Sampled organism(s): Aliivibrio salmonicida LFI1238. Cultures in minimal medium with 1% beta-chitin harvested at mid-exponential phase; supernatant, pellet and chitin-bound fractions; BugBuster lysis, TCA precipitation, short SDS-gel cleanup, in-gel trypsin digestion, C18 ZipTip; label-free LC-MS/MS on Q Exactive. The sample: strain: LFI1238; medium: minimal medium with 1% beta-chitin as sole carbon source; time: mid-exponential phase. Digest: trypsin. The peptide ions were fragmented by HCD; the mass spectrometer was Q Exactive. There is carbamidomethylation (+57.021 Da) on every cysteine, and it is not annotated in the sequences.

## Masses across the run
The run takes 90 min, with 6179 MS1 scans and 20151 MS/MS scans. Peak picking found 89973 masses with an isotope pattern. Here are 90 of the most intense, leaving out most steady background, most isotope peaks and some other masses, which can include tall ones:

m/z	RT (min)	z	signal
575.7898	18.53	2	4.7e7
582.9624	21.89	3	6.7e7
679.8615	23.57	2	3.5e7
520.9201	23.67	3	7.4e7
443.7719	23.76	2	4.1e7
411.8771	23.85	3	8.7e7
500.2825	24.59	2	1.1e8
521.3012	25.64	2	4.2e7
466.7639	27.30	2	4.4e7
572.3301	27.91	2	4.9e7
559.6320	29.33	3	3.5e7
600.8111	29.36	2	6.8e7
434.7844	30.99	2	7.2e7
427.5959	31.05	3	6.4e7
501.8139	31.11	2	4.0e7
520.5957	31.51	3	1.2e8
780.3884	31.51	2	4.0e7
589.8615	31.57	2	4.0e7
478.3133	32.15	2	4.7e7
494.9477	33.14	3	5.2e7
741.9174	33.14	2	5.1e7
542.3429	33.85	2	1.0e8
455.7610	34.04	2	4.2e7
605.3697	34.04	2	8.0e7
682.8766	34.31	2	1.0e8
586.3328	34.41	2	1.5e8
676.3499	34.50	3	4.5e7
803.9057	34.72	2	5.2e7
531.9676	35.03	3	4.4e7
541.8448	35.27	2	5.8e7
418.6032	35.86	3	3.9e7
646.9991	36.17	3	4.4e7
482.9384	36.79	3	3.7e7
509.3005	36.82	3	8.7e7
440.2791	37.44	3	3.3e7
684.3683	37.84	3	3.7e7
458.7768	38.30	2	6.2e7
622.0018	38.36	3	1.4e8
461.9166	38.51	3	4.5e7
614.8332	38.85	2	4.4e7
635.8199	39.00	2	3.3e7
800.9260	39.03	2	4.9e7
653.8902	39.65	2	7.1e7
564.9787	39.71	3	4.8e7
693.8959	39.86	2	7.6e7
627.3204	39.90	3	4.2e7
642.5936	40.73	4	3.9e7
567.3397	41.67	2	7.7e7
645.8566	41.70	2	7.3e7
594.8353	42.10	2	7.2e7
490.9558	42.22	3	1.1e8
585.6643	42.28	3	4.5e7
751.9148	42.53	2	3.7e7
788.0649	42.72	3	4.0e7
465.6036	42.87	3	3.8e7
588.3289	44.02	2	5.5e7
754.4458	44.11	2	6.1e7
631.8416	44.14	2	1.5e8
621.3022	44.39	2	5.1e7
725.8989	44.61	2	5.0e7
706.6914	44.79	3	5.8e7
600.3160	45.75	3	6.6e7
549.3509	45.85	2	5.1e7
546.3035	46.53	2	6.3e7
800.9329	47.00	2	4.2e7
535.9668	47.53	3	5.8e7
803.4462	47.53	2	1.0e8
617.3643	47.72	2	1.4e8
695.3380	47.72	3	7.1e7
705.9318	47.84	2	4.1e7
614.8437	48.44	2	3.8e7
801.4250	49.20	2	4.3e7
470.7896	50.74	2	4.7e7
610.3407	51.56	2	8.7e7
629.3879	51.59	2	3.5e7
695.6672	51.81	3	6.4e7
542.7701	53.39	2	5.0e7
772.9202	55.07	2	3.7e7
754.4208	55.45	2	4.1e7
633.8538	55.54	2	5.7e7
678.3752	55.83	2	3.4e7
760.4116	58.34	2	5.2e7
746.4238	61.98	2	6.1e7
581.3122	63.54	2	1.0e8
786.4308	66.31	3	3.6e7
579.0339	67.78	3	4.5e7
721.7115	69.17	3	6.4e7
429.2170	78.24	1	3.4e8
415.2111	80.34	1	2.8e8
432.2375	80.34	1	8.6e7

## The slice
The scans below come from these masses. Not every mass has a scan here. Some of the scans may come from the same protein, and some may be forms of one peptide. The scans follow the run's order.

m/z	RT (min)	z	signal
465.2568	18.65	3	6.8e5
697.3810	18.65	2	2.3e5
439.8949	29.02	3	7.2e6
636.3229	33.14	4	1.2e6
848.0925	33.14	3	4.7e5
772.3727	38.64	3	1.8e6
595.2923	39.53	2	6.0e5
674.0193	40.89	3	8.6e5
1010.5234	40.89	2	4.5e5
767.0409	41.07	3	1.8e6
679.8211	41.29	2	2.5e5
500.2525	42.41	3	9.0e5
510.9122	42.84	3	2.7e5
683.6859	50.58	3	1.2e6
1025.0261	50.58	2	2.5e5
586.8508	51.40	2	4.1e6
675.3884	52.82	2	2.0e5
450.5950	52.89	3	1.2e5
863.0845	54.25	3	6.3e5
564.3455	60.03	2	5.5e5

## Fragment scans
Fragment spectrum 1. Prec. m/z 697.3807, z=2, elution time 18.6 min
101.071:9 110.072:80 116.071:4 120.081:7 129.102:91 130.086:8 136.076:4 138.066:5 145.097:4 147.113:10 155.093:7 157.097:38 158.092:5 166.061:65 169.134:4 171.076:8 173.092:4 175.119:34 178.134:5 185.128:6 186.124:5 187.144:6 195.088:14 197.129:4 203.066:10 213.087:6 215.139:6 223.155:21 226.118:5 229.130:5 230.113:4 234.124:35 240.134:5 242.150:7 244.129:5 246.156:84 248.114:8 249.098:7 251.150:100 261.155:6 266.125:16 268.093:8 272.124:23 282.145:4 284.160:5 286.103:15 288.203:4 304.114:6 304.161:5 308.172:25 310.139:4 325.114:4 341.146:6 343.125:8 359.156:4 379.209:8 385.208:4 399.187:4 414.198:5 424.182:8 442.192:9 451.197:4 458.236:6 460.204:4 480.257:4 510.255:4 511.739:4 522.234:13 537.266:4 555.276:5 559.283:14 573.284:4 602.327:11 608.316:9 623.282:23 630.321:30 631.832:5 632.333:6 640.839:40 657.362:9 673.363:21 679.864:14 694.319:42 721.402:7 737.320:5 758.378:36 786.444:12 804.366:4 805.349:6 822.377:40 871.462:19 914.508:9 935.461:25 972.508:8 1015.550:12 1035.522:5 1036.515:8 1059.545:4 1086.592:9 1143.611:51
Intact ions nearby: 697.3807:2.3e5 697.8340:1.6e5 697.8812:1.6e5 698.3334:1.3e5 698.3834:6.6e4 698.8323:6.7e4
Peak assignments: 101.07 (immonium Q), 110.07 (immonium H), 158.09 (y1-NH3), 175.12 (y1), 223.16 (a2), 229.13 (y2-NH3), 230.11 (int GAT), 242.15 (int IAG), 246.16 (y2), 251.15 (b2), 266.13 (int HGA), 308.17 (b3), 379.21 (b4), 480.26 (b5), 602.33 (y6), 608.32 (b6), 631.83 (y13-H2O 2+), 632.33 (y13-H2O 2+ isotope), 640.84 (y13 2+), 673.36 (y7), 721.40 (b7), 786.44 (y8), 914.51 (y9), 1015.55 (y10), 1086.59 (y11), 1143.61 (y12)
First choice: IHGATQIAGAIDAR
Assignment confidence: 99%
Source protein: tRNA threonylcarbamoyladenosine biosynthesis protein TsaB (VSAL_I0910, B6EI13)
Probable second peptide in the scan: GVDSTLQATAM[Oxidation]ER, charge 2, m/z 697.83; its peaks: 157.10 (b2), 272.12 (b3), 304.16 (y2), 359.16 (b4), 451.20 (y3), 460.20 (b5), 522.23 (y4), 573.28 (b6), 623.28 (y5), 694.32 (y6), 822.38 (y7), 935.46 (y8), 1036.52 (y9)

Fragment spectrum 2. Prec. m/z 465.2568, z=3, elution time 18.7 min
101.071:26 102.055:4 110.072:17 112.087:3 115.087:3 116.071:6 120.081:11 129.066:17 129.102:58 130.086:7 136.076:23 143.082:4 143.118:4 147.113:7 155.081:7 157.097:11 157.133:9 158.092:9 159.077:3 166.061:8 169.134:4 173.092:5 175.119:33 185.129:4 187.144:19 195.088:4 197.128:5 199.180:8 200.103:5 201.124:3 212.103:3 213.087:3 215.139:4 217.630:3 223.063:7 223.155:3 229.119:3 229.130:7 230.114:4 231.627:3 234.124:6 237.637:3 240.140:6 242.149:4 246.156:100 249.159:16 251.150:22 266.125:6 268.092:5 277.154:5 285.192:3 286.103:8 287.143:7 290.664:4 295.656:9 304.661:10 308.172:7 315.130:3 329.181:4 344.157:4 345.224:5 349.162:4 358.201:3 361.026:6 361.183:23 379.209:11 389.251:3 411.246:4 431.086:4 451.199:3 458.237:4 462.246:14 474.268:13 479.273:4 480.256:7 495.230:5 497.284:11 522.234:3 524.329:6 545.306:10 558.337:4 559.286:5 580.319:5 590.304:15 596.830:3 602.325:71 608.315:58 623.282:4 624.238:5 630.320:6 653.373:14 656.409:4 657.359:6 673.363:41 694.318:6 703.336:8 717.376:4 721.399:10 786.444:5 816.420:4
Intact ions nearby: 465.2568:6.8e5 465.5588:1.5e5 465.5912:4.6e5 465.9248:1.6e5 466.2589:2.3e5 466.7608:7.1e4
Same neutral mass as scan 1, in a different charge state and at about the same time. The peaks in common include that scan's b5, b6, b7, y1, y2, y6, y7 and y8.
Peak assignments: 101.07 (immonium Q), 110.07 (immonium H), 112.09 (immonium R-NH3), 129.07 (int GA), 155.08 (int AT-H2O), 157.13 (int IA-CO), 158.09 (y1-NH3), 173.09 (int AT), 175.12 (y1), 185.13 (int IA), 195.09 (int HG), 200.10 (int AGA), 201.12 (int ID-CO), 212.10 (int TQ-H2O), 223.16 (a2), 229.12 (int ID), 229.13 (y2-NH3), 230.11 (int TQ), 231.63 (b5-H2O 2+), 237.64 (y4 2+), 242.15 (int QI), 246.16 (y2), 251.15 (b2), 266.13 (int HGA), 295.66 (b6-H2O 2+), 304.66 (b6 2+), 308.17 (b3), 344.16 (y3-NH3), 361.18 (y3), 379.21 (b4), 462.25 (b5-H2O), 474.27 (y4), 480.26 (b5), 545.31 (y5), 580.32 (a6), 590.30 (b6-H2O), 602.33 (y6), 608.32 (b6), 673.36 (y7), 721.40 (b7), 786.44 (y8)
First choice: IHGATQIAGAIDAR
Assignment confidence: 99%
Source protein: tRNA threonylcarbamoyladenosine biosynthesis protein TsaB (VSAL_I0910, B6EI13)
Probable second peptide in the scan: GVDSTLQATAM[Oxidation]ER, charge 3, m/z 465.56; its peaks: 157.10 (b2), 451.20 (y3), 522.23 (y4), 623.28 (y5), 694.32 (y6)

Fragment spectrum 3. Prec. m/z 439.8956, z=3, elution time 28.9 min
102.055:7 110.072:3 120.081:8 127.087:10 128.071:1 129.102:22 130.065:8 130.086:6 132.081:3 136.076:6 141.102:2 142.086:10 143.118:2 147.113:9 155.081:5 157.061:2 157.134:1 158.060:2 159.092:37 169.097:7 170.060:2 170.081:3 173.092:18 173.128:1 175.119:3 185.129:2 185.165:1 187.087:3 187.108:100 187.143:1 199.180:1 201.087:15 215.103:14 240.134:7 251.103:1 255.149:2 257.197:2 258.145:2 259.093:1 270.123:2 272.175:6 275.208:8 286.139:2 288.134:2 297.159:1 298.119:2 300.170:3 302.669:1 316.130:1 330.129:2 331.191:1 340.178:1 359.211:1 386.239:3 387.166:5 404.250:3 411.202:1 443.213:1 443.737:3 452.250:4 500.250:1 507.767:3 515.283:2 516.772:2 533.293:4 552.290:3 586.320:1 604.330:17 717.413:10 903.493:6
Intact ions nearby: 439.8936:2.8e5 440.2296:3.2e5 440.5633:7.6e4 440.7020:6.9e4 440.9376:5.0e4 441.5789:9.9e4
Peak assignments: 102.06 (immonium E), 129.10 (y1-H2O), 130.09 (y1-NH3), 147.11 (y1), 157.13 (int LA-CO), 159.09 (immonium W), 173.09 (int AE-CO), 185.13 (int LA), 187.11 (a2), 201.09 (int AE), 215.10 (b2), 257.20 (y2-H2O), 258.15 (a3), 259.09 (int EE), 272.18 (int WL-CO), 275.21 (y2), 286.14 (b3), 288.13 (int EW-CO), 298.12 (int EW-H2O), 300.17 (int WL), 302.67 (y5 2+), 316.13 (int EW), 330.13 (int AEE), 359.21 (y6 2+), 386.24 (y3-H2O), 387.17 (int AEW), 404.25 (y3), 443.21 (int LAEE), 443.74 (y7-NH3 2+), 452.25 (y7 2+), 500.25 (int AEWL), 507.77 (y8-H2O 2+), 515.28 (y4-H2O), 516.77 (y8 2+), 533.29 (y4), 552.29 (y9 2+), 586.32 (y5-H2O), 604.33 (y5), 717.41 (y6), 903.49 (y7)
First choice: DVAEWLAEEKK
Assignment confidence: 99%
Source protein: Delta-aminolevulinic acid dehydratase (hemB, B6EHB2)

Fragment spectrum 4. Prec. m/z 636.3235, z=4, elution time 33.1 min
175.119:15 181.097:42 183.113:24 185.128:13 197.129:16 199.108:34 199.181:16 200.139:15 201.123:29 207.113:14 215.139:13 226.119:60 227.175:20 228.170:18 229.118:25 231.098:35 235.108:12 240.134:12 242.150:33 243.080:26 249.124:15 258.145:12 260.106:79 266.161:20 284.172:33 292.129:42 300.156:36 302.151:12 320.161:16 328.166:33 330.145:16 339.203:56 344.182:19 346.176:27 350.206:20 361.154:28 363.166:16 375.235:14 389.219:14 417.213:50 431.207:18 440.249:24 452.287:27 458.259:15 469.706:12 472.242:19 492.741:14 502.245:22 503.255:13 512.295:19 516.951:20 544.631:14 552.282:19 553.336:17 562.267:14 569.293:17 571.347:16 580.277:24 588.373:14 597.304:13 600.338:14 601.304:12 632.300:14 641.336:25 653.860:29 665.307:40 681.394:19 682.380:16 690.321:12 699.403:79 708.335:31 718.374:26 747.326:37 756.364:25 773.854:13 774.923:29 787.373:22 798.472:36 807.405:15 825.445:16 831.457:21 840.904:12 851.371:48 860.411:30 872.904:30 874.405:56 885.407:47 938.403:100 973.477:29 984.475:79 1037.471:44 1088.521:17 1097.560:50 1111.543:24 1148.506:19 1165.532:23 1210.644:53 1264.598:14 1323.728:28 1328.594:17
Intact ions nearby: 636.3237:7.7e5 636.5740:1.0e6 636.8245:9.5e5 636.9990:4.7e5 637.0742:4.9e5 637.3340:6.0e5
Peak assignments: 228.17 (b2), 266.16 (y2-H2O), 284.17 (y2), 302.15 (int TFA-H2O), 320.16 (int TFA), 328.17 (int PTF-H2O), 344.18 (int TEL), 346.18 (int PTF), 350.21 (b6 2+), 363.17 (int AYQ), 417.21 (int PTFA), 431.21 (y3), 440.25 (b4-H2O), 458.26 (b4), 469.71 (y8 2+), 472.24 (int TELQ), 502.25 (y4), 553.34 (b5-H2O), 571.35 (b5), 580.28 (int PTFAY), 665.31 (y5), 681.39 (b6-H2O), 682.38 (b6-NH3), 699.40 (b6), 708.34 (int PTFAYQ), 773.85 (y13 2+), 787.37 (y7-CH4SO), 798.47 (b7), 840.90 (y15-CH4SO 2+), 851.37 (y7), 872.90 (y15 2+), 874.41 (y8-CH4SO), 938.40 (y8), 973.48 (y9-CH4SO), 1037.47 (y9), 1148.51 (y10-NH3), 1165.53 (y10), 1264.60 (y11-CH4SO), 1328.59 (y11)
First choice: VKTELQVPTFAYQVSGEYAM[Oxidation]HK
Assignment confidence: 99%
Source protein: Delta-aminolevulinic acid dehydratase (hemB, B6EHB2)
Probable second peptide in the scan: LADLLDEAEQR, charge 2, m/z 636.83; its peaks: 175.12 (y1), 185.13 (b2), 300.16 (b3), 503.26 (y4), 632.30 (y5), 747.33 (y6), 860.41 (y7), 1088.52 (y9)

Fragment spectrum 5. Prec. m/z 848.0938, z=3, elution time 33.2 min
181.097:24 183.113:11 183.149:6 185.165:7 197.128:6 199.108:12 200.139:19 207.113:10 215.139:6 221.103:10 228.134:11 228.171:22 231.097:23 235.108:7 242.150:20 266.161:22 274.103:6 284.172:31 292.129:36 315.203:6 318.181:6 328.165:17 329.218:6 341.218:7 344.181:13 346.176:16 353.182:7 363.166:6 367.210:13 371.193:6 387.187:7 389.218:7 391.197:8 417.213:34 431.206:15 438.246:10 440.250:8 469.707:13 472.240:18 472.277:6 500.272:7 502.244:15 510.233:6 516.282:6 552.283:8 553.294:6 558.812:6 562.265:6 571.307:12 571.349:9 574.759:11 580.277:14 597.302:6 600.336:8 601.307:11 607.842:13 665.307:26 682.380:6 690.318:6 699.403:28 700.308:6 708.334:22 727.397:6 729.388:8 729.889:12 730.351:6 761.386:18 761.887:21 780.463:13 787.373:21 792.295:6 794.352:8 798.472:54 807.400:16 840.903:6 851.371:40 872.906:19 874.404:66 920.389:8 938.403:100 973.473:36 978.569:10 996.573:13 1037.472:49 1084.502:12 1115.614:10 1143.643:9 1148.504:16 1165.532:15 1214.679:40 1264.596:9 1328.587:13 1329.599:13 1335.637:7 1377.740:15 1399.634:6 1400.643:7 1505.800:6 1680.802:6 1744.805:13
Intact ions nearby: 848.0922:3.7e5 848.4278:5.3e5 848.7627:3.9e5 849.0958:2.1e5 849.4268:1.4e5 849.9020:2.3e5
The same neutral mass as scan 4, in a different charge state and at about the same time. Recurring here: scan 4's y5, y7, y8, y8 2+, y9, y10, y11 and y15 2+.
Peak assignments: 181.10 (int PT-H2O), 197.13 (int VP), 199.11 (int PT), 200.14 (int QV-CO), 207.11 (int AY-CO), 228.13 (int QV), 228.17 (b2), 231.10 (int TE), 235.11 (int AY), 242.15 (int LQ), 266.16 (y2-H2O), 274.10 (int SGE), 284.17 (y2), 292.13 (int YQ), 328.17 (int PTF-H2O), 329.22 (b3), 341.22 (int LQV), 344.18 (int TEL), 346.18 (int PTF), 353.18 (int ELQ-H2O), 363.17 (int AYQ), 367.21 (y3-CH4SO), 371.19 (int ELQ), 391.20 (int YQV), 417.21 (int PTFA), 431.21 (y3), 438.25 (y4-CH4SO), 440.25 (b4-H2O), 469.71 (y8 2+), 472.24 (int TELQ), 472.28 (int KTEL), 502.24 (y4), 510.23 (y9-H2O 2+), 571.35 (b5), 574.76 (y10-NH3 2+), 580.28 (int PTFAY), 601.31 (y5-CH4SO), 607.84 (b11 2+), 665.31 (y5), 682.38 (b6-NH3), 699.40 (b6), 708.33 (int PTFAYQ), 730.35 (y6-CH4SO), 780.46 (b7-H2O), 787.37 (y7-CH4SO), 794.35 (y6), 798.47 (b7), 840.90 (y15-CH4SO 2+), 851.37 (y7), 872.91 (y15 2+), 874.40 (y8-CH4SO), 920.39 (y8-H2O), 938.40 (y8), 973.47 (y9-CH4SO), 978.57 (b9-H2O), 996.57 (b9), 1037.47 (y9), 1143.64 (b10), 1148.50 (y10-NH3), 1165.53 (y10), 1214.68 (b11), 1264.60 (y11-CH4SO), 1328.59 (y11), 1329.60 (y11 isotope), 1335.64 (y12-CH4SO), 1377.74 (b12), 1399.63 (y12), 1400.64 (y12 isotope), 1505.80 (b13), 1680.80 (y15-CH4SO), 1744.81 (y15)
First choice: VKTELQVPTFAYQVSGEYAM[Oxidation]HK
Assignment confidence: 99%
Source protein: Delta-aminolevulinic acid dehydratase (hemB, B6EHB2)

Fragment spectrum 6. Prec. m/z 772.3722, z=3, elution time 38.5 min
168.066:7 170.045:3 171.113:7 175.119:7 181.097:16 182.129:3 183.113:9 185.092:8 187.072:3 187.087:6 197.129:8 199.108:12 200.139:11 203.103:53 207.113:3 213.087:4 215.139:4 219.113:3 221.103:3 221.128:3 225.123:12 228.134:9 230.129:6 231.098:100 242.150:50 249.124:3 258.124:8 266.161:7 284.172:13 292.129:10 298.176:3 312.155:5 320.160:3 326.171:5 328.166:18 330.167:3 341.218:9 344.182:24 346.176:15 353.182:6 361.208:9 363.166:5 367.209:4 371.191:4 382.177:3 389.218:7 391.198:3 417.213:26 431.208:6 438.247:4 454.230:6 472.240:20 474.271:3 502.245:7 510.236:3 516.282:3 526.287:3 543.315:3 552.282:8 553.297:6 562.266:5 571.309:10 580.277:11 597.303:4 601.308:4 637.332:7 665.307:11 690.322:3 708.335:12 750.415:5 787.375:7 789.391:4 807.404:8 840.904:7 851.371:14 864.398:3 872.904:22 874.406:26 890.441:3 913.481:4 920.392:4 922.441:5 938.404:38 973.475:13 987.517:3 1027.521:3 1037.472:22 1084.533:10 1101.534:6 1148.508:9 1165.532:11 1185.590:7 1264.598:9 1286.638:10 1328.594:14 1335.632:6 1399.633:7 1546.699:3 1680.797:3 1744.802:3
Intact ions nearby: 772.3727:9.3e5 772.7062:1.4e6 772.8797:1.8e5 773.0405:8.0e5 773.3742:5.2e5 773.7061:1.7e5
Compared with scan 5, this peptide measures about 227.16 Da lighter. Shared peaks include scan 5's y7, y8, y9, y10, y11, y12, y15 and y15 2+. Shifted by that mass: that scan's b5 to 344.18 (b3 here), b6 to 472.24 (b4 here), b7 to 571.31 (b5 here), b11 to 987.52 (b9 here).
Peak assignments: 171.11 (int PT-CO), 181.10 (int PT-H2O), 187.07 (int GE), 197.13 (int VP), 199.11 (int PT), 200.14 (int QV-CO), 203.10 (a2), 213.09 (b2-H2O), 219.11 (int FA), 221.13 (int TF-CO), 228.13 (int QV), 231.10 (b2), 242.15 (int LQ), 249.12 (int TF), 266.16 (y2-H2O), 284.17 (y2), 292.13 (int YQ), 298.18 (int VPT), 320.16 (int TFA), 326.17 (b3-H2O), 328.17 (int PTF-H2O), 341.22 (int LQV), 344.18 (b3), 346.18 (int PTF), 353.18 (int ELQ-H2O), 363.17 (int AYQ), 367.21 (y3-CH4SO), 371.19 (int ELQ), 382.18 (int FAY), 391.20 (int YQV), 417.21 (int PTFA), 431.21 (y3), 438.25 (y4-CH4SO), 454.23 (b4-H2O), 472.24 (b4), 502.25 (y4), 510.24 (y9-H2O 2+), 543.32 (a5), 553.30 (b5-H2O), 571.31 (b5), 580.28 (int PTFAY), 601.31 (y5-CH4SO), 665.31 (y5), 708.34 (int PTFAYQ), 787.38 (y7-CH4SO), 840.90 (y15-CH4SO 2+), 851.37 (y7), 864.40 (y15-NH3 2+), 872.90 (y15 2+), 874.41 (y8-CH4SO), 890.44 (y16-CH4SO 2+), 920.39 (y8-H2O), 922.44 (y16 2+), 938.40 (y8), 973.48 (y9-CH4SO), 987.52 (b9), 1037.47 (y9), 1101.53 (y10-CH4SO), 1148.51 (y10-NH3), 1165.53 (y10), 1264.60 (y11-CH4SO), 1328.59 (y11), 1335.63 (y12-CH4SO), 1399.63 (y12), 1546.70 (y13), 1680.80 (y15-CH4SO), 1744.80 (y15)
First choice: TELQVPTFAYQVSGEYAM[Oxidation]HK
Assignment confidence: 99%
Source protein: Delta-aminolevulinic acid dehydratase (hemB, B6EHB2)

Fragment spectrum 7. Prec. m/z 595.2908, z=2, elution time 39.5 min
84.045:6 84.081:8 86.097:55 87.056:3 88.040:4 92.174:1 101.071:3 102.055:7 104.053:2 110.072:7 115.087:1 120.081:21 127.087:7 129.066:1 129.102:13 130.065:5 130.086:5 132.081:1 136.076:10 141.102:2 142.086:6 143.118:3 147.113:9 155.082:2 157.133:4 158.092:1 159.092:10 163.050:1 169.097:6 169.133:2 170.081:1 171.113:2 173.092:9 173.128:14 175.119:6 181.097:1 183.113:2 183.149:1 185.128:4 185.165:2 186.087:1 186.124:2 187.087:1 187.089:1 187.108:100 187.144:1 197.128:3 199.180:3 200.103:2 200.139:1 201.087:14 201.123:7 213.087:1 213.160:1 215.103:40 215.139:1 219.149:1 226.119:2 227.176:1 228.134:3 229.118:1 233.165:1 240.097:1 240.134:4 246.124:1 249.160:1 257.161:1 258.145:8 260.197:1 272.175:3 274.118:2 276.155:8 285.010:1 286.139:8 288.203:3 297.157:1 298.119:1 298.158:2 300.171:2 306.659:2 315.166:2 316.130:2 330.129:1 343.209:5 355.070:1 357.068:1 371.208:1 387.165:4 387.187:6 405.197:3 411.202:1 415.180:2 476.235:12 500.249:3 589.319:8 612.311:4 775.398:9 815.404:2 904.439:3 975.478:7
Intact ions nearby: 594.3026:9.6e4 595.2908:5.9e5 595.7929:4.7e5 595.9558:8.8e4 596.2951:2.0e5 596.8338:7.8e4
Against scan 3, this peptide measures about 128.10 Da lighter. Shared peaks include scan 3's b2, b3 and y1. Moved by the same mass: scan 3's y3 to 276.16 (y2 here), y4 to 405.20 (y3 here), y5 to 476.24 (y4 here), y6 to 589.32 (y5 here), y7 to 775.40 (y6 here).
Peak assignments: 84.05 (immonium E-H2O), 84.08 (immonium K-NH3), 86.10 (immonium L/I), 88.04 (a1), 102.06 (immonium E), 129.10 (y1-H2O), 130.09 (y1-NH3), 143.12 (int VA-CO), 147.11 (y1), 157.13 (int LA-CO), 159.09 (immonium W), 171.11 (int VA), 173.09 (int AE-CO), 185.13 (int LA), 187.11 (a2), 201.09 (int AE), 215.10 (b2), 258.15 (a3), 272.18 (int WL-CO), 276.16 (y2), 286.14 (b3), 298.12 (int EW-H2O), 300.17 (int WL), 316.13 (int EW), 330.13 (int AEE), 371.21 (int WLA), 387.17 (int AEW), 387.19 (y3-H2O), 405.20 (y3), 415.18 (b4), 476.24 (y4), 500.25 (int AEWL), 589.32 (y5), 775.40 (y6), 904.44 (y7), 975.48 (y8)
First choice: DVAEWLAEEK
Assignment confidence: 99%
Source protein: Delta-aminolevulinic acid dehydratase (hemB, B6EHB2)

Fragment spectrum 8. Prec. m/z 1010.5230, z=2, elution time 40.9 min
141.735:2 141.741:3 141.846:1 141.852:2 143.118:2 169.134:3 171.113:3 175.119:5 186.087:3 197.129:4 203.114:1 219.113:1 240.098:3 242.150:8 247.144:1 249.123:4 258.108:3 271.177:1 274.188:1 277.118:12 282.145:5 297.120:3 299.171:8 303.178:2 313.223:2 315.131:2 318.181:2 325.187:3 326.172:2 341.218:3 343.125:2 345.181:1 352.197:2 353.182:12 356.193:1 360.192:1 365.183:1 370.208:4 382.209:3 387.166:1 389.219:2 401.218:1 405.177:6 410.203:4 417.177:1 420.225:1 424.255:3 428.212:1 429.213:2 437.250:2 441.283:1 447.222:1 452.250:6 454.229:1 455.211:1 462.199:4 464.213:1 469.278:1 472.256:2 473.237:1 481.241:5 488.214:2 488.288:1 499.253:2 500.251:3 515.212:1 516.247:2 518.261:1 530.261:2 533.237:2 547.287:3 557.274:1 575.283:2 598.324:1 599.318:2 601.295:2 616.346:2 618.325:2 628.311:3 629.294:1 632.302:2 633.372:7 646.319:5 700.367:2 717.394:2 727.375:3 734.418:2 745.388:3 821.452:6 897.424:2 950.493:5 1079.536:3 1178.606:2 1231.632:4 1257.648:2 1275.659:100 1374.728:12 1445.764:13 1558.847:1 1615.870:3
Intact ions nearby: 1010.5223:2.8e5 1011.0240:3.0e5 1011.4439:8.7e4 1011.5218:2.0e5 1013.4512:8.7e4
Peak assignments: 143.12 (int GL-CO), 169.13 (int VP-CO), 171.11 (int GL), 175.12 (y1), 186.09 (int QG), 197.13 (int VP), 240.10 (int EQ-H2O), 242.15 (int GLA), 249.12 (a2), 258.11 (int EQ), 274.19 (y2), 277.12 (b2), 297.12 (int EQG-H2O), 299.17 (int QGL), 315.13 (int EQG), 326.17 (int PVE), 341.22 (int GLAV), 360.19 (int PVY), 370.21 (int QGLA), 387.17 (b3-H2O), 405.18 (b3), 420.23 (y3-NH3), 428.21 (int EQGL), 437.25 (y3), 455.21 (int PVEE), 462.20 (b4), 547.29 (a5), 557.27 (b5-H2O), 575.28 (b5), 616.35 (y5-NH3), 618.33 (a6), 628.31 (b6-H2O), 629.29 (b6-NH3), 633.37 (y5), 646.32 (b6), 717.39 (y6-NH3), 727.38 (b7-H2O), 734.42 (y6), 745.39 (b7), 821.45 (y7), 950.49 (y8), 1079.54 (y9), 1178.61 (y10), 1257.65 (y11-H2O), 1275.66 (y11), 1374.73 (y12), 1445.76 (y13), 1558.85 (y14), 1615.87 (y15)
First choice: FEQGLAVPVEESTPVYVR
Assignment confidence: 99%
Source protein: tRNA threonylcarbamoyladenosine biosynthesis protein TsaB (VSAL_I0910, B6EI13)

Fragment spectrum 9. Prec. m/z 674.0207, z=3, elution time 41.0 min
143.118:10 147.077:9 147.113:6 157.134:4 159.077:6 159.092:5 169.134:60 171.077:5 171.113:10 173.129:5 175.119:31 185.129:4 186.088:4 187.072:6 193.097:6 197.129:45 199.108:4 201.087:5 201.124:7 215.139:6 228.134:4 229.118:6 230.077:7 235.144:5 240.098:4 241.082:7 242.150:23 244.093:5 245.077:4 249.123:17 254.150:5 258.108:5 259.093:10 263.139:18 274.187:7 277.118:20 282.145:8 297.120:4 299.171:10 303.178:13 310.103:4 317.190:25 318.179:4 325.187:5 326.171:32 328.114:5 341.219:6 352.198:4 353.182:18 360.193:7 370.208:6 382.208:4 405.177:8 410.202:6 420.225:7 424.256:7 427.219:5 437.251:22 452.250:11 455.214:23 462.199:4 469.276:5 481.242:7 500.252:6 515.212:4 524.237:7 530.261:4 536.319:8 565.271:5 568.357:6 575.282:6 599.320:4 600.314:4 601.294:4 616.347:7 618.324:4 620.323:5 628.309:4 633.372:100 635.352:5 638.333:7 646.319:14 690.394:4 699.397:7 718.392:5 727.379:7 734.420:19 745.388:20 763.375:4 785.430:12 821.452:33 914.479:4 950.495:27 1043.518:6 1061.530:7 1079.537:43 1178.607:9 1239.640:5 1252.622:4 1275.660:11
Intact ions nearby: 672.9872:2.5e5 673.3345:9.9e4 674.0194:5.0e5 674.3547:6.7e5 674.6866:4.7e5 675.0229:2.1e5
The same neutral mass as scan 8, at another charge and at about the same time. Shared peaks include scan 8's y3, y5, y6, y7, y8, y9, y10 and y11.
Peak assignments: 143.12 (int GL-CO), 157.13 (int LA-CO), 169.13 (int VP-CO), 171.11 (int GL), 175.12 (y1), 185.13 (int LA), 186.09 (int QG), 197.13 (int VP), 199.11 (int TP), 201.12 (int VE-CO), 229.12 (int VE), 235.14 (int VY-CO), 240.10 (int EQ-H2O), 241.08 (int EE-H2O), 242.15 (int GLA), 249.12 (a2), 258.11 (int EQ), 259.09 (int EE), 263.14 (int VY), 274.19 (y2), 277.12 (b2), 299.17 (int QGL), 317.19 (y5 2+), 326.17 (int PVE), 341.22 (int GLAV), 360.19 (int PVY), 370.21 (int QGLA), 405.18 (b3), 420.23 (y3-NH3), 437.25 (y3), 455.21 (int PVEE), 462.20 (b4), 536.32 (y4), 575.28 (b5), 616.35 (y5-NH3), 618.32 (a6), 628.31 (b6-H2O), 633.37 (y5), 638.33 (y11 2+), 646.32 (b6), 727.38 (b7-H2O), 734.42 (y6), 745.39 (b7), 821.45 (y7), 950.50 (y8), 1061.53 (y9-H2O), 1079.54 (y9), 1178.61 (y10), 1275.66 (y11)
First choice: FEQGLAVPVEESTPVYVR
Assignment confidence: 99%
Source protein: tRNA threonylcarbamoyladenosine biosynthesis protein TsaB (VSAL_I0910, B6EI13)

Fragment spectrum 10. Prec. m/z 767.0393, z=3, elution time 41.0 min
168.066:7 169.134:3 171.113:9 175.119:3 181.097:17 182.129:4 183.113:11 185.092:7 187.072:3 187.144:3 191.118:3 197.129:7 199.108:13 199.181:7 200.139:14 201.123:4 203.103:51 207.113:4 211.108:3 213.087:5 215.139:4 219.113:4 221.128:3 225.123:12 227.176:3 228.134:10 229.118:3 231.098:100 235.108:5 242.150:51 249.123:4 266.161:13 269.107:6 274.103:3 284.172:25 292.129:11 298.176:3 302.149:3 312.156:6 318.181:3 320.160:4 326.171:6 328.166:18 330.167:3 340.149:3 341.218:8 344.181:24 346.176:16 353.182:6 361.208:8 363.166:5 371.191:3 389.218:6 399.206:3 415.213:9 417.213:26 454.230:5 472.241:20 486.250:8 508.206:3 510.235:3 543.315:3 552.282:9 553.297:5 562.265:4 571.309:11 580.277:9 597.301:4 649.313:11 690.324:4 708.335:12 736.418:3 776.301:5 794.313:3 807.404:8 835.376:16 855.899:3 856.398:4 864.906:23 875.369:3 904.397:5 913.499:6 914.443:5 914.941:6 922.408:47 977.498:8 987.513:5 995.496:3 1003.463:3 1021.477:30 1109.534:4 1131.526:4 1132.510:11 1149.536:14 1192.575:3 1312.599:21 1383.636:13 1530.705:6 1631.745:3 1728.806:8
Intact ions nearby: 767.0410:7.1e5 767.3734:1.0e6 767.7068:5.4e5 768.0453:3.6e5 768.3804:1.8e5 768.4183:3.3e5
Compared with scan 6, this peptide measures about 16.00 Da lighter. Recurring here: that scan's b2, b3, b4, b5, b9 and y2. Shifted by that mass: scan 6's y3 to 415.21, y4 to 486.25, y5 to 649.31, y7 to 835.38, y8 to 922.41.
Peak assignments: 169.13 (int VP-CO), 171.11 (int PT-CO), 181.10 (int PT-H2O), 187.07 (int GE), 191.12 (int FA-CO), 197.13 (int VP), 199.11 (int PT), 200.14 (int QV-CO), 203.10 (a2), 207.11 (int AY-CO), 213.09 (b2-H2O), 219.11 (int FA), 221.13 (int TF-CO), 228.13 (int QV), 231.10 (b2), 235.11 (int AY), 242.15 (int LQ), 249.12 (int TF), 266.16 (y2-H2O), 269.11 (int MH), 274.10 (int SGE), 284.17 (y2), 292.13 (int YQ), 298.18 (int VPT), 302.15 (int TFA-H2O), 320.16 (int TFA), 326.17 (b3-H2O), 328.17 (int PTF-H2O), 341.22 (int LQV), 344.18 (b3), 346.18 (int PTF), 353.18 (int ELQ-H2O), 363.17 (int AYQ), 371.19 (int ELQ), 415.21 (y3), 417.21 (int PTFA), 454.23 (b4-H2O), 472.24 (b4), 486.25 (y4), 510.24 (int FAYQ), 543.32 (a5), 553.30 (b5-H2O), 571.31 (b5), 580.28 (int PTFAY), 649.31 (y5), 708.34 (int PTFAYQ), 835.38 (y7), 855.90 (y15-H2O 2+), 856.40 (y15-NH3 2+), 864.91 (y15 2+), 904.40 (y8-H2O), 914.44 (y16 2+), 914.94 (y16 2+ isotope), 922.41 (y8), 987.51 (b9), 1003.46 (y9-H2O), 1021.48 (y9), 1131.53 (y10-H2O), 1132.51 (y10-NH3), 1149.54 (y10), 1312.60 (y11), 1383.64 (y12), 1530.71 (y13), 1631.75 (y14), 1728.81 (y15)
First choice: TELQVPTFAYQVSGEYAMHK
Assignment confidence: 99%
Source protein: Delta-aminolevulinic acid dehydratase (hemB, B6EHB2)

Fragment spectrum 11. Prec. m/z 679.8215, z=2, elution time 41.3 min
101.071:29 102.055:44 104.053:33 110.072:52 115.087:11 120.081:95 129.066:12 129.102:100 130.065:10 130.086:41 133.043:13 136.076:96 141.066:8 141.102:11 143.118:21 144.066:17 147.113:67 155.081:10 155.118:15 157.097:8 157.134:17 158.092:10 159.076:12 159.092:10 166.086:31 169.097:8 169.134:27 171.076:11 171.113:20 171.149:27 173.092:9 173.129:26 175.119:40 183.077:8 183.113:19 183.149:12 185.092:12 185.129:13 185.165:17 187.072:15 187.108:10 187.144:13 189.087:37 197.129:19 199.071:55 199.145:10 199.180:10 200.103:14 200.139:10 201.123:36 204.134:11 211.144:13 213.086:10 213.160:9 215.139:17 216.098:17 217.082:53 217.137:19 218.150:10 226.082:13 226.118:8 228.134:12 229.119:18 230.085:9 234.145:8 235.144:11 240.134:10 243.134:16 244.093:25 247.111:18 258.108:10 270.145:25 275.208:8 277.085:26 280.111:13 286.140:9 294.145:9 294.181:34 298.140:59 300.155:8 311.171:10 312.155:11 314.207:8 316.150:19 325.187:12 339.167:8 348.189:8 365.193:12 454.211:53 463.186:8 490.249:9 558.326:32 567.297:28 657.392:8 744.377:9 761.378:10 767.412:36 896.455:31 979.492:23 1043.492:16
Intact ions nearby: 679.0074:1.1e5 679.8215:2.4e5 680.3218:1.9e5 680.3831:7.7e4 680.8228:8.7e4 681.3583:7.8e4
Peak assignments: 102.06 (immonium E), 104.05 (immonium M), 120.08 (immonium F), 129.10 (y1-H2O), 130.09 (y1-NH3), 133.04 (immonium C(cam)), 147.11 (y1), 189.09 (a2), 199.07 (b2-H2O), 217.08 (b2), 294.18 (y2), 298.14 (b3-H2O), 314.21 (int SLL), 316.15 (b3), 454.21 (y3), 463.19 (b4), 567.30 (y4), 767.41 (y6), 896.46 (y7), 979.49 (y8-CH4SO), 1043.49 (y8)
First choice: DTVM[Oxidation]ESLLCFK
Assignment confidence: 99%
Source protein: Delta-aminolevulinic acid dehydratase (hemB, B6EHB2)

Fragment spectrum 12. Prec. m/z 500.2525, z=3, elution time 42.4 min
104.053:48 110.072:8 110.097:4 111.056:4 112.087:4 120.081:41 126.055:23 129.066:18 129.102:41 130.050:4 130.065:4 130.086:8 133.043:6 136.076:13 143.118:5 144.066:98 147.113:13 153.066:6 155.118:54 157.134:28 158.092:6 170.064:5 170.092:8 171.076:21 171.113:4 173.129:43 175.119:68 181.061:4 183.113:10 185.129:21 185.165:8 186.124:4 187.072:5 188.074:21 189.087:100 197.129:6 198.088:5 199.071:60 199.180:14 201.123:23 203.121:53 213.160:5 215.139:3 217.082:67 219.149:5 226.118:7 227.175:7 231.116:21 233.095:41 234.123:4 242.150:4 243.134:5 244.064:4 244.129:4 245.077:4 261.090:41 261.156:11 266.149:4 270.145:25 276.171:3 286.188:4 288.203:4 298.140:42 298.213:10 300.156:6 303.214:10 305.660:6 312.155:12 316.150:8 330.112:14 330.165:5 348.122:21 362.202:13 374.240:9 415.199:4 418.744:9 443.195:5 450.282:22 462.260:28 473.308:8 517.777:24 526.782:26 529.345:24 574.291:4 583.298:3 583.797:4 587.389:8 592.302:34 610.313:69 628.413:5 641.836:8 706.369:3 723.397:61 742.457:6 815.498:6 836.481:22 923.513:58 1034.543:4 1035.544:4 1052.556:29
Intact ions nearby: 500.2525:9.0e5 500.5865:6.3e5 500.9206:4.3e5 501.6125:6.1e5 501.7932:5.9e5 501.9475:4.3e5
Peak assignments: 104.05 (immonium M), 112.09 (immonium R-NH3), 120.08 (immonium F), 133.04 (immonium C(cam)), 158.09 (y1-NH3), 173.13 (int TV-CO), 175.12 (y1), 183.11 (int TV-H2O), 189.09 (a2), 199.07 (b2-H2O), 199.18 (int LL-CO), 201.12 (int TV), 203.12 (int VM-CO), 217.08 (b2), 227.18 (int LL), 231.12 (int VM), 233.10 (int ME-CO), 261.09 (int ME), 276.17 (int FK), 286.19 (y2-NH3), 298.14 (b3-H2O), 303.21 (y2), 305.66 (y4 2+), 312.16 (int ESL-H2O), 316.15 (b3), 330.11 (int MES-H2O), 330.17 (int ESL), 348.12 (int MES), 362.20 (y5 2+), 418.74 (y6 2+), 450.28 (y3), 462.26 (y7 2+), 517.78 (y8-H2O 2+), 526.78 (y8 2+), 583.30 (y9-H2O 2+), 583.80 (y9-H2O 2+ isotope), 592.30 (y9 2+), 610.31 (y4), 641.84 (y10 2+), 706.37 (y5-NH3), 723.40 (y5), 836.48 (y6), 923.51 (y7), 1034.54 (y8-H2O), 1035.54 (y8-H2O isotope), 1052.56 (y8)
First choice: DTVMESLLCFKR
Assignment confidence: 99%
Source protein: Delta-aminolevulinic acid dehydratase (hemB, B6EHB2)

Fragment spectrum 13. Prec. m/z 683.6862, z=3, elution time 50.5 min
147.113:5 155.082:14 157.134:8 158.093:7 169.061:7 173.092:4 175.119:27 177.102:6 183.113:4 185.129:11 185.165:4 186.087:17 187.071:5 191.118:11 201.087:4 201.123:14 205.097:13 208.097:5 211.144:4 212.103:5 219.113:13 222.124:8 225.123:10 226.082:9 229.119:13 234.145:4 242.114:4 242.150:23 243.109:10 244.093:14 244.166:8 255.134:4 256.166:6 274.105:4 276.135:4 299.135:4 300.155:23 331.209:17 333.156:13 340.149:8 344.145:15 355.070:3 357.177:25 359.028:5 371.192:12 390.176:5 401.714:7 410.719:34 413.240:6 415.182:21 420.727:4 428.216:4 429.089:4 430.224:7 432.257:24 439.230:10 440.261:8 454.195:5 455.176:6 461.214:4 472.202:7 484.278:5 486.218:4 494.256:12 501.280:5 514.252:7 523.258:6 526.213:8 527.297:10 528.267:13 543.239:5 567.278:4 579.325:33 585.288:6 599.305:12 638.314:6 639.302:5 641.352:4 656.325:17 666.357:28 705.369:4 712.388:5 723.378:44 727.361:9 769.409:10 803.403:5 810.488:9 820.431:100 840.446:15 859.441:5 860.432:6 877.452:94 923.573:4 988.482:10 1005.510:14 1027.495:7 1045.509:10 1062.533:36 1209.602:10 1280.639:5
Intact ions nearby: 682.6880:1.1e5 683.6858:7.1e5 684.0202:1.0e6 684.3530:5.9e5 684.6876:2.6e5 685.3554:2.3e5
Peak assignments: 155.08 (int GP), 157.13 (int AL-CO), 158.09 (y1-NH3), 175.12 (y1), 177.10 (int FG-CO), 185.13 (int AL), 186.09 (int GQ), 187.07 (int DA), 191.12 (int AF-CO), 201.12 (int DL-CO), 205.10 (int FG), 212.10 (int GPG), 219.11 (int AF), 225.12 (b2-NH3), 229.12 (int DL), 242.11 (int PGS), 242.15 (b2), 243.11 (int GQG), 244.09 (int QD), 256.17 (int ALA), 276.14 (int AFG), 299.14 (int GPGS), 300.16 (int LDA), 331.21 (y3), 333.16 (int FGQ), 340.15 (b3-NH3), 344.15 (int DLD), 357.18 (b3), 371.19 (int DALA), 390.18 (int FGQG), 401.71 (y8-H2O 2+), 410.72 (y8 2+), 413.24 (int LDAL), 415.18 (int DLDA), 430.22 (y9-H2O 2+), 432.26 (y4), 439.23 (y9 2+), 472.20 (int QDLD), 494.26 (y10-H2O 2+), 523.26 (y11-NH3 2+), 567.28 (b5-H2O), 579.33 (y5), 585.29 (b5), 638.31 (b6-H2O), 639.30 (b6-NH3), 656.33 (b6), 666.36 (y6), 705.37 (y7-H2O), 723.38 (y7), 769.41 (b7), 803.40 (y8-NH3), 820.43 (y8), 840.45 (b8), 859.44 (y9-H2O), 860.43 (y9-NH3), 877.45 (y9), 988.48 (y10-NH3), 1005.51 (y10), 1045.51 (y11-NH3), 1062.53 (y11), 1209.60 (y12), 1280.64 (y13)
First choice: LQDLDALAFGQGPGSFTGVR
Assignment confidence: 98%
Source protein: tRNA threonylcarbamoyladenosine biosynthesis protein TsaB (VSAL_I0910, B6EI13)

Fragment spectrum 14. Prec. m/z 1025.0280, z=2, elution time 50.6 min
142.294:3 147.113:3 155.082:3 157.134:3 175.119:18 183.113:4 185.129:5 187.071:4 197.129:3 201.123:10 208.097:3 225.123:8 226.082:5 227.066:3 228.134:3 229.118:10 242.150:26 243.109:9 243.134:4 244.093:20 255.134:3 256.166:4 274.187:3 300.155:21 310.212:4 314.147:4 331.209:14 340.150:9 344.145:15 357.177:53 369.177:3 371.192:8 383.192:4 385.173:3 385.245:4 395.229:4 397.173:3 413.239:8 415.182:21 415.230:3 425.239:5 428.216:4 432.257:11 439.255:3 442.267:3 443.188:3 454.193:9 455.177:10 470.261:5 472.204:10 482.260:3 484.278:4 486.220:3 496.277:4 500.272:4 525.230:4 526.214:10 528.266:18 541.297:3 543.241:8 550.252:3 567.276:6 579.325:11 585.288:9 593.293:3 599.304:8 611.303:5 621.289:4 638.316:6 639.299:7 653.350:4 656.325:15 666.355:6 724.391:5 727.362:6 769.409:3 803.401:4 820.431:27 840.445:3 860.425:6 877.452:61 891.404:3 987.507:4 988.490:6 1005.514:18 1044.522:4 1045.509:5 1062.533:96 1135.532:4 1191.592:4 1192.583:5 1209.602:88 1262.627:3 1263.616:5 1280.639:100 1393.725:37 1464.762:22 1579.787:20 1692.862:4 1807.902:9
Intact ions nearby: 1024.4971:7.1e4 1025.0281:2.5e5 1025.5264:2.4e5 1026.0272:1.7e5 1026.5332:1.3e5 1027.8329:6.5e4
The same neutral mass as scan 13, in a different charge state and at about the same time. Recurring here: that scan's y5, y6, y8, y9, y10, y11, y12 and y13.
Peak assignments: 155.08 (int GP), 157.13 (int AL-CO), 175.12 (y1), 185.13 (int AL), 187.07 (int DA), 201.12 (int DL-CO), 225.12 (b2-NH3), 229.12 (int DL), 242.15 (b2), 243.11 (int GQG), 244.09 (int QD), 256.17 (int ALA), 274.19 (y2), 300.16 (int LDA), 331.21 (y3), 340.15 (b3-NH3), 344.15 (int DLD), 357.18 (b3), 371.19 (int DALA), 413.24 (int LDAL), 415.18 (int DLDA), 415.23 (y4-NH3), 432.26 (y4), 442.27 (a4), 470.26 (b4), 472.20 (int QDLD), 567.28 (b5-H2O), 579.33 (y5), 585.29 (b5), 638.32 (b6-H2O), 639.30 (b6-NH3), 656.33 (b6), 666.36 (y6), 769.41 (b7), 803.40 (y8-NH3), 820.43 (y8), 840.45 (b8), 860.43 (y9-NH3), 877.45 (y9), 987.51 (b9), 988.49 (y10-NH3), 1005.51 (y10), 1045.51 (y11-NH3), 1062.53 (y11), 1191.59 (y12-H2O), 1192.58 (y12-NH3), 1209.60 (y12), 1262.63 (y13-H2O), 1263.62 (y13-NH3), 1280.64 (y13), 1393.73 (y14), 1464.76 (y15), 1579.79 (y16), 1692.86 (y17), 1807.90 (y18)
First choice: LQDLDALAFGQGPGSFTGVR
Assignment confidence: 99%
Source protein: tRNA threonylcarbamoyladenosine biosynthesis protein TsaB (VSAL_I0910, B6EI13)

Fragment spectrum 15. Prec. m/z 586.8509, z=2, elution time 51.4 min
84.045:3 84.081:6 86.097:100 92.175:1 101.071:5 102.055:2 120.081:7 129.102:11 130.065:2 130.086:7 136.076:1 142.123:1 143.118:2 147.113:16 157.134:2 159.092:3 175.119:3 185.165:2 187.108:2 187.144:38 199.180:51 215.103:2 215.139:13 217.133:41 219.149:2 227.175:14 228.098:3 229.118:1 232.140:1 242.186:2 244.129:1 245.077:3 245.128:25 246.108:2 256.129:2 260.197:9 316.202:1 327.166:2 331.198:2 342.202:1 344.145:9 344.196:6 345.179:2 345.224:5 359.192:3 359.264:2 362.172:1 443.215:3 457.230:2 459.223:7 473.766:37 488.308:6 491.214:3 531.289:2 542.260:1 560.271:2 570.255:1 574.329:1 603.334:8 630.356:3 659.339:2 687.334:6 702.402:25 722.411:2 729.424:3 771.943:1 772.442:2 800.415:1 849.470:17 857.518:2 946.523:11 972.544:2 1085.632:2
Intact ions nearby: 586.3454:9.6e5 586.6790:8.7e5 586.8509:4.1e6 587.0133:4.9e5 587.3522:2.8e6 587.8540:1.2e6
Peak assignments: 84.05 (immonium E-H2O), 84.08 (immonium K-NH3), 86.10 (immonium L/I), 102.06 (immonium E), 120.08 (immonium F), 129.10 (y1-H2O), 130.09 (y1-NH3), 147.11 (y1), 187.11 (int VD-CO), 199.18 (a2), 215.10 (int VD), 217.13 (int PF-CO), 227.18 (b2), 229.12 (int EV), 242.19 (y2-H2O), 245.08 (int DE), 245.13 (int PF), 260.20 (y2), 342.20 (int EVL), 344.15 (int VDE), 344.20 (int PFV), 359.26 (y3), 362.17 (int FVD), 443.22 (int VDEV), 457.23 (int DEVL), 459.22 (int PFVD), 473.77 (y8 2+), 488.31 (y4), 491.21 (int FVDE), 603.33 (y5), 687.33 (int PFVDEV), 702.40 (y6), 849.47 (y7), 946.52 (y8)
First choice: ILPFVDEVLK
Assignment confidence: 99%
Source protein: tRNA threonylcarbamoyladenosine biosynthesis protein TsaB (VSAL_I0910, B6EI13)
Probable second peptide in the scan: TLVSSAIIDKVVADLGR, charge 3, m/z 586.35; its peaks: 175.12 (y1), 215.14 (b2), 232.14 (y2), 345.22 (y3), 531.29 (y5), 630.36 (y6), 729.42 (y7), 857.52 (y8), 972.54 (y9), 1085.63 (y10)

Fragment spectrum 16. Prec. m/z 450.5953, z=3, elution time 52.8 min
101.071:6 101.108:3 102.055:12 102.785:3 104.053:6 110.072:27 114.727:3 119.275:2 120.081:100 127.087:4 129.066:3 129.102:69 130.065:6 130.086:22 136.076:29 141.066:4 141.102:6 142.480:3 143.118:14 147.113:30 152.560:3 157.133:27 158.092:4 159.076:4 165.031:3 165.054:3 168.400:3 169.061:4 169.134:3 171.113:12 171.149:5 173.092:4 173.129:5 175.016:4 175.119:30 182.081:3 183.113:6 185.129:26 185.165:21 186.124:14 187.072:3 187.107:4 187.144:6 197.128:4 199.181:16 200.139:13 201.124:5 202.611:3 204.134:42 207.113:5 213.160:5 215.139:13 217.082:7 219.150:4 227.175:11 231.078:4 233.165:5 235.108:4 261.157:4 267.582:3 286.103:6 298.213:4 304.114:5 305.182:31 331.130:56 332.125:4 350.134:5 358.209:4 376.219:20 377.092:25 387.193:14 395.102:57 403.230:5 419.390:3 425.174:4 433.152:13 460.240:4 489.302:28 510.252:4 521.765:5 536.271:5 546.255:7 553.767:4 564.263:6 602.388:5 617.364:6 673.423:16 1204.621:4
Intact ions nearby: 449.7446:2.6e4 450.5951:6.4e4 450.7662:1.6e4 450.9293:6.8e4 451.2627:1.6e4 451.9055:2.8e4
Peak assignments: 101.11 (immonium K), 120.08 (immonium F), 129.10 (y1-H2O), 130.09 (y1-NH3), 147.11 (y1), 186.12 (y2-H2O), 187.11 (y2-NH3), 204.13 (y2), 207.11 (a2), 235.11 (b2), 286.10 (int SDT-H2O), 298.21 (int IIA), 304.11 (int SDT), 305.18 (y3), 332.13 (b3-H2O), 350.13 (b3), 358.21 (y4-H2O), 376.22 (y4), 489.30 (y5), 536.27 (a5), 546.26 (b5-H2O), 564.26 (b5), 602.39 (y6), 673.42 (y7)
First choice: FSDTIIAILATGK
Assignment confidence: 99%
Source protein: RNA polymerase-associated protein RapA (rapA, B6EPV7)

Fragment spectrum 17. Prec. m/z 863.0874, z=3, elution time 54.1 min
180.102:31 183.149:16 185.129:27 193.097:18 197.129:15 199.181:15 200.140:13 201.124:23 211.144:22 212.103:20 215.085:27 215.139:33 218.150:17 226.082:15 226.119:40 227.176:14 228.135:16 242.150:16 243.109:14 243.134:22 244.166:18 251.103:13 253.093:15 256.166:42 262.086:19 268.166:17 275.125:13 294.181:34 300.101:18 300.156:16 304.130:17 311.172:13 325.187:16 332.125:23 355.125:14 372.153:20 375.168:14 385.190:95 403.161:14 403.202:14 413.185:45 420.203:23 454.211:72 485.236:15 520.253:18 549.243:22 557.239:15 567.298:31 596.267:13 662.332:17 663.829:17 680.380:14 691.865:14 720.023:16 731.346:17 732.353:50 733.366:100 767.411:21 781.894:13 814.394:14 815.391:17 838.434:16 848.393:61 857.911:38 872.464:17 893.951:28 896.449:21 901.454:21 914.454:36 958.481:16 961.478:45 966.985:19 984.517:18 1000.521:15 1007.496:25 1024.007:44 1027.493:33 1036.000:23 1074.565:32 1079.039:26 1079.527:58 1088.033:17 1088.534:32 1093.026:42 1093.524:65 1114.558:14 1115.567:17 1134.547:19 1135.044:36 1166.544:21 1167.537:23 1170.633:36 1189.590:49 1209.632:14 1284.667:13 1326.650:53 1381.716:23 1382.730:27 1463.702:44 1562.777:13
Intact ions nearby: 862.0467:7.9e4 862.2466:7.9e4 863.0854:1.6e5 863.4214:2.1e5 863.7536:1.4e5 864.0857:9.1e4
Relative to scan 11, this peptide measures about 1228.61 Da heavier. Recurring here: scan 11's y2, y3, y4, y6 and y7.
Peak assignments: 256.17 (b3), 294.18 (y2), 375.17 (int IM[Oxidation]N), 385.19 (b4-H2O), 403.20 (b4), 454.21 (y3), 557.24 (b6-NH3), 567.30 (y4), 680.38 (y5), 731.35 (b13 2+), 767.41 (y6), 814.39 (y13 2+), 857.91 (y14 2+), 896.45 (y7), 914.45 (y15 2+), 1007.50 (y16 2+), 1027.49 (y8), 1036.00 (y17 2+), 1093.03 (y18 2+), 1093.52 (y18 2+ isotope), 1134.55 (y19-CH4SO 2+), 1135.04 (y19-CH4SO 2+ isotope), 1166.54 (y19 2+)
First choice: AAIM[Oxidation]NGWLSERDTVMESLLCFK
Assignment confidence: 99%
Source protein: Delta-aminolevulinic acid dehydratase (hemB, B6EHB2)

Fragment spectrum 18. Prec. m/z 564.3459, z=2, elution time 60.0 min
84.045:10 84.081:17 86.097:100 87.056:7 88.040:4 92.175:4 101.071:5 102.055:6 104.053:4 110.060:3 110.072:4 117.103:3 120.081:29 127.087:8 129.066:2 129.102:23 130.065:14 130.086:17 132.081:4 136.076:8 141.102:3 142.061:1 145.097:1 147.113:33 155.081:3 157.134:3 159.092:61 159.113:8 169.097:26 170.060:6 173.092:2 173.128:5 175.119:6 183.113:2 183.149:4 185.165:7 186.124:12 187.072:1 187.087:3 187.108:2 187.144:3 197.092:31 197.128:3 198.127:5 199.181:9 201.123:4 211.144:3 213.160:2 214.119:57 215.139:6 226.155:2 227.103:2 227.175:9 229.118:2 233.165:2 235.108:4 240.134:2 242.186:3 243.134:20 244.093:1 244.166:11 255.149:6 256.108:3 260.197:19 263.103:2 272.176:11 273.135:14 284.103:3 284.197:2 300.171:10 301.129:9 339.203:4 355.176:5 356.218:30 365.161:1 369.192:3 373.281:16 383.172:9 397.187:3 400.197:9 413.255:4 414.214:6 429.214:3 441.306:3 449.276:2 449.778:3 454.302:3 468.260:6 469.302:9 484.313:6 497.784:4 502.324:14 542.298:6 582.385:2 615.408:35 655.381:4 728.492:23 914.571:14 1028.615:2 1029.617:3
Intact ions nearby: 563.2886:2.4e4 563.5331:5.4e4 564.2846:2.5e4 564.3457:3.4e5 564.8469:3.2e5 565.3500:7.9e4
Peak assignments: 84.05 (immonium E-H2O), 84.08 (immonium K-NH3), 86.10 (immonium L/I), 87.06 (immonium N), 102.06 (immonium E), 129.10 (y1-H2O), 130.09 (y1-NH3), 147.11 (y1), 159.09 (immonium W), 186.12 (a2), 197.09 (b2-NH3), 199.18 (int LL-CO), 214.12 (b2), 215.14 (int LE-CO), 227.18 (int LL), 242.19 (y2-H2O), 243.13 (int LE), 260.20 (y2), 272.18 (int WL-CO), 273.14 (int NW-CO), 300.17 (int WL), 301.13 (int NW), 356.22 (int LLE), 373.28 (y3), 383.17 (b3-NH3), 400.20 (b3), 413.26 (int WLL), 414.21 (int NWL), 449.28 (y7-NH3 2+), 469.30 (int LLEL), 484.31 (y4-H2O), 502.32 (y4), 542.30 (int WLLE), 615.41 (y5), 728.49 (y6), 914.57 (y7), 1028.62 (y8)
First choice: VNWLLELLK
Assignment confidence: 99%
Source protein: RNA polymerase-associated protein RapA (rapA, B6EPV7)

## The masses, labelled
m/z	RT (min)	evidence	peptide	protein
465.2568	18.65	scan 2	IHGATQIAGAIDAR	tRNA threonylcarbamoyladenosine biosynthesis protein TsaB (B6EI13)
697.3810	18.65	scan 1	IHGATQIAGAIDAR	tRNA threonylcarbamoyladenosine biosynthesis protein TsaB (B6EI13)
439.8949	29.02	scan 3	DVAEWLAEEKK	hemB
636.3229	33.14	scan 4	VKTELQVPTFAYQVSGEYAM[Oxidation]HK	hemB
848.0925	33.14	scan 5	VKTELQVPTFAYQVSGEYAM[Oxidation]HK	hemB
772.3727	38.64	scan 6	TELQVPTFAYQVSGEYAM[Oxidation]HK	hemB
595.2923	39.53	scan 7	DVAEWLAEEK	hemB
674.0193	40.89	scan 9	FEQGLAVPVEESTPVYVR	tRNA threonylcarbamoyladenosine biosynthesis protein TsaB (B6EI13)
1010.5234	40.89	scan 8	FEQGLAVPVEESTPVYVR	tRNA threonylcarbamoyladenosine biosynthesis protein TsaB (B6EI13)
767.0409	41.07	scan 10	TELQVPTFAYQVSGEYAMHK	hemB
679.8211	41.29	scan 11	DTVM[Oxidation]ESLLCFK	hemB
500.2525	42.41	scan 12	DTVMESLLCFKR	hemB
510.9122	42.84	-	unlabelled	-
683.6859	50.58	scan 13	LQDLDALAFGQGPGSFTGVR	tRNA threonylcarbamoyladenosine biosynthesis protein TsaB (B6EI13)
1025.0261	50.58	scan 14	LQDLDALAFGQGPGSFTGVR	tRNA threonylcarbamoyladenosine biosynthesis protein TsaB (B6EI13)
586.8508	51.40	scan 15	ILPFVDEVLK	tRNA threonylcarbamoyladenosine biosynthesis protein TsaB (B6EI13)
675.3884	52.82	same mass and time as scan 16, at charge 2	FSDTIIAILATGK	rapA
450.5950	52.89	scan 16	FSDTIIAILATGK	rapA
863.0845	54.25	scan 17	AAIM[Oxidation]NGWLSERDTVMESLLCFK	hemB
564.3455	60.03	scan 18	VNWLLELLK	rapA

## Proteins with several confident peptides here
- Scans 1, 2, 8, 9, 13, 14 and 15: 4 peptides of tRNA threonylcarbamoyladenosine biosynthesis protein TsaB (VSAL_I0910, B6EI13). These scans cover residues 40-49, 55-74, 107-120 and 204-221 of its 233 residues.
- Scans 3, 4, 5, 6, 7, 10, 11, 12 and 17: 7 peptides of Delta-aminolevulinic acid dehydratase (hemB, B6EHB2). These scans cover residues 271-315 and 328-338 of its 338 residues.
- Scans 16 and 18: 2 peptides of RNA polymerase-associated protein RapA (rapA, B6EPV7). These scans cover residues 493-501 and 648-660 of its 969 residues.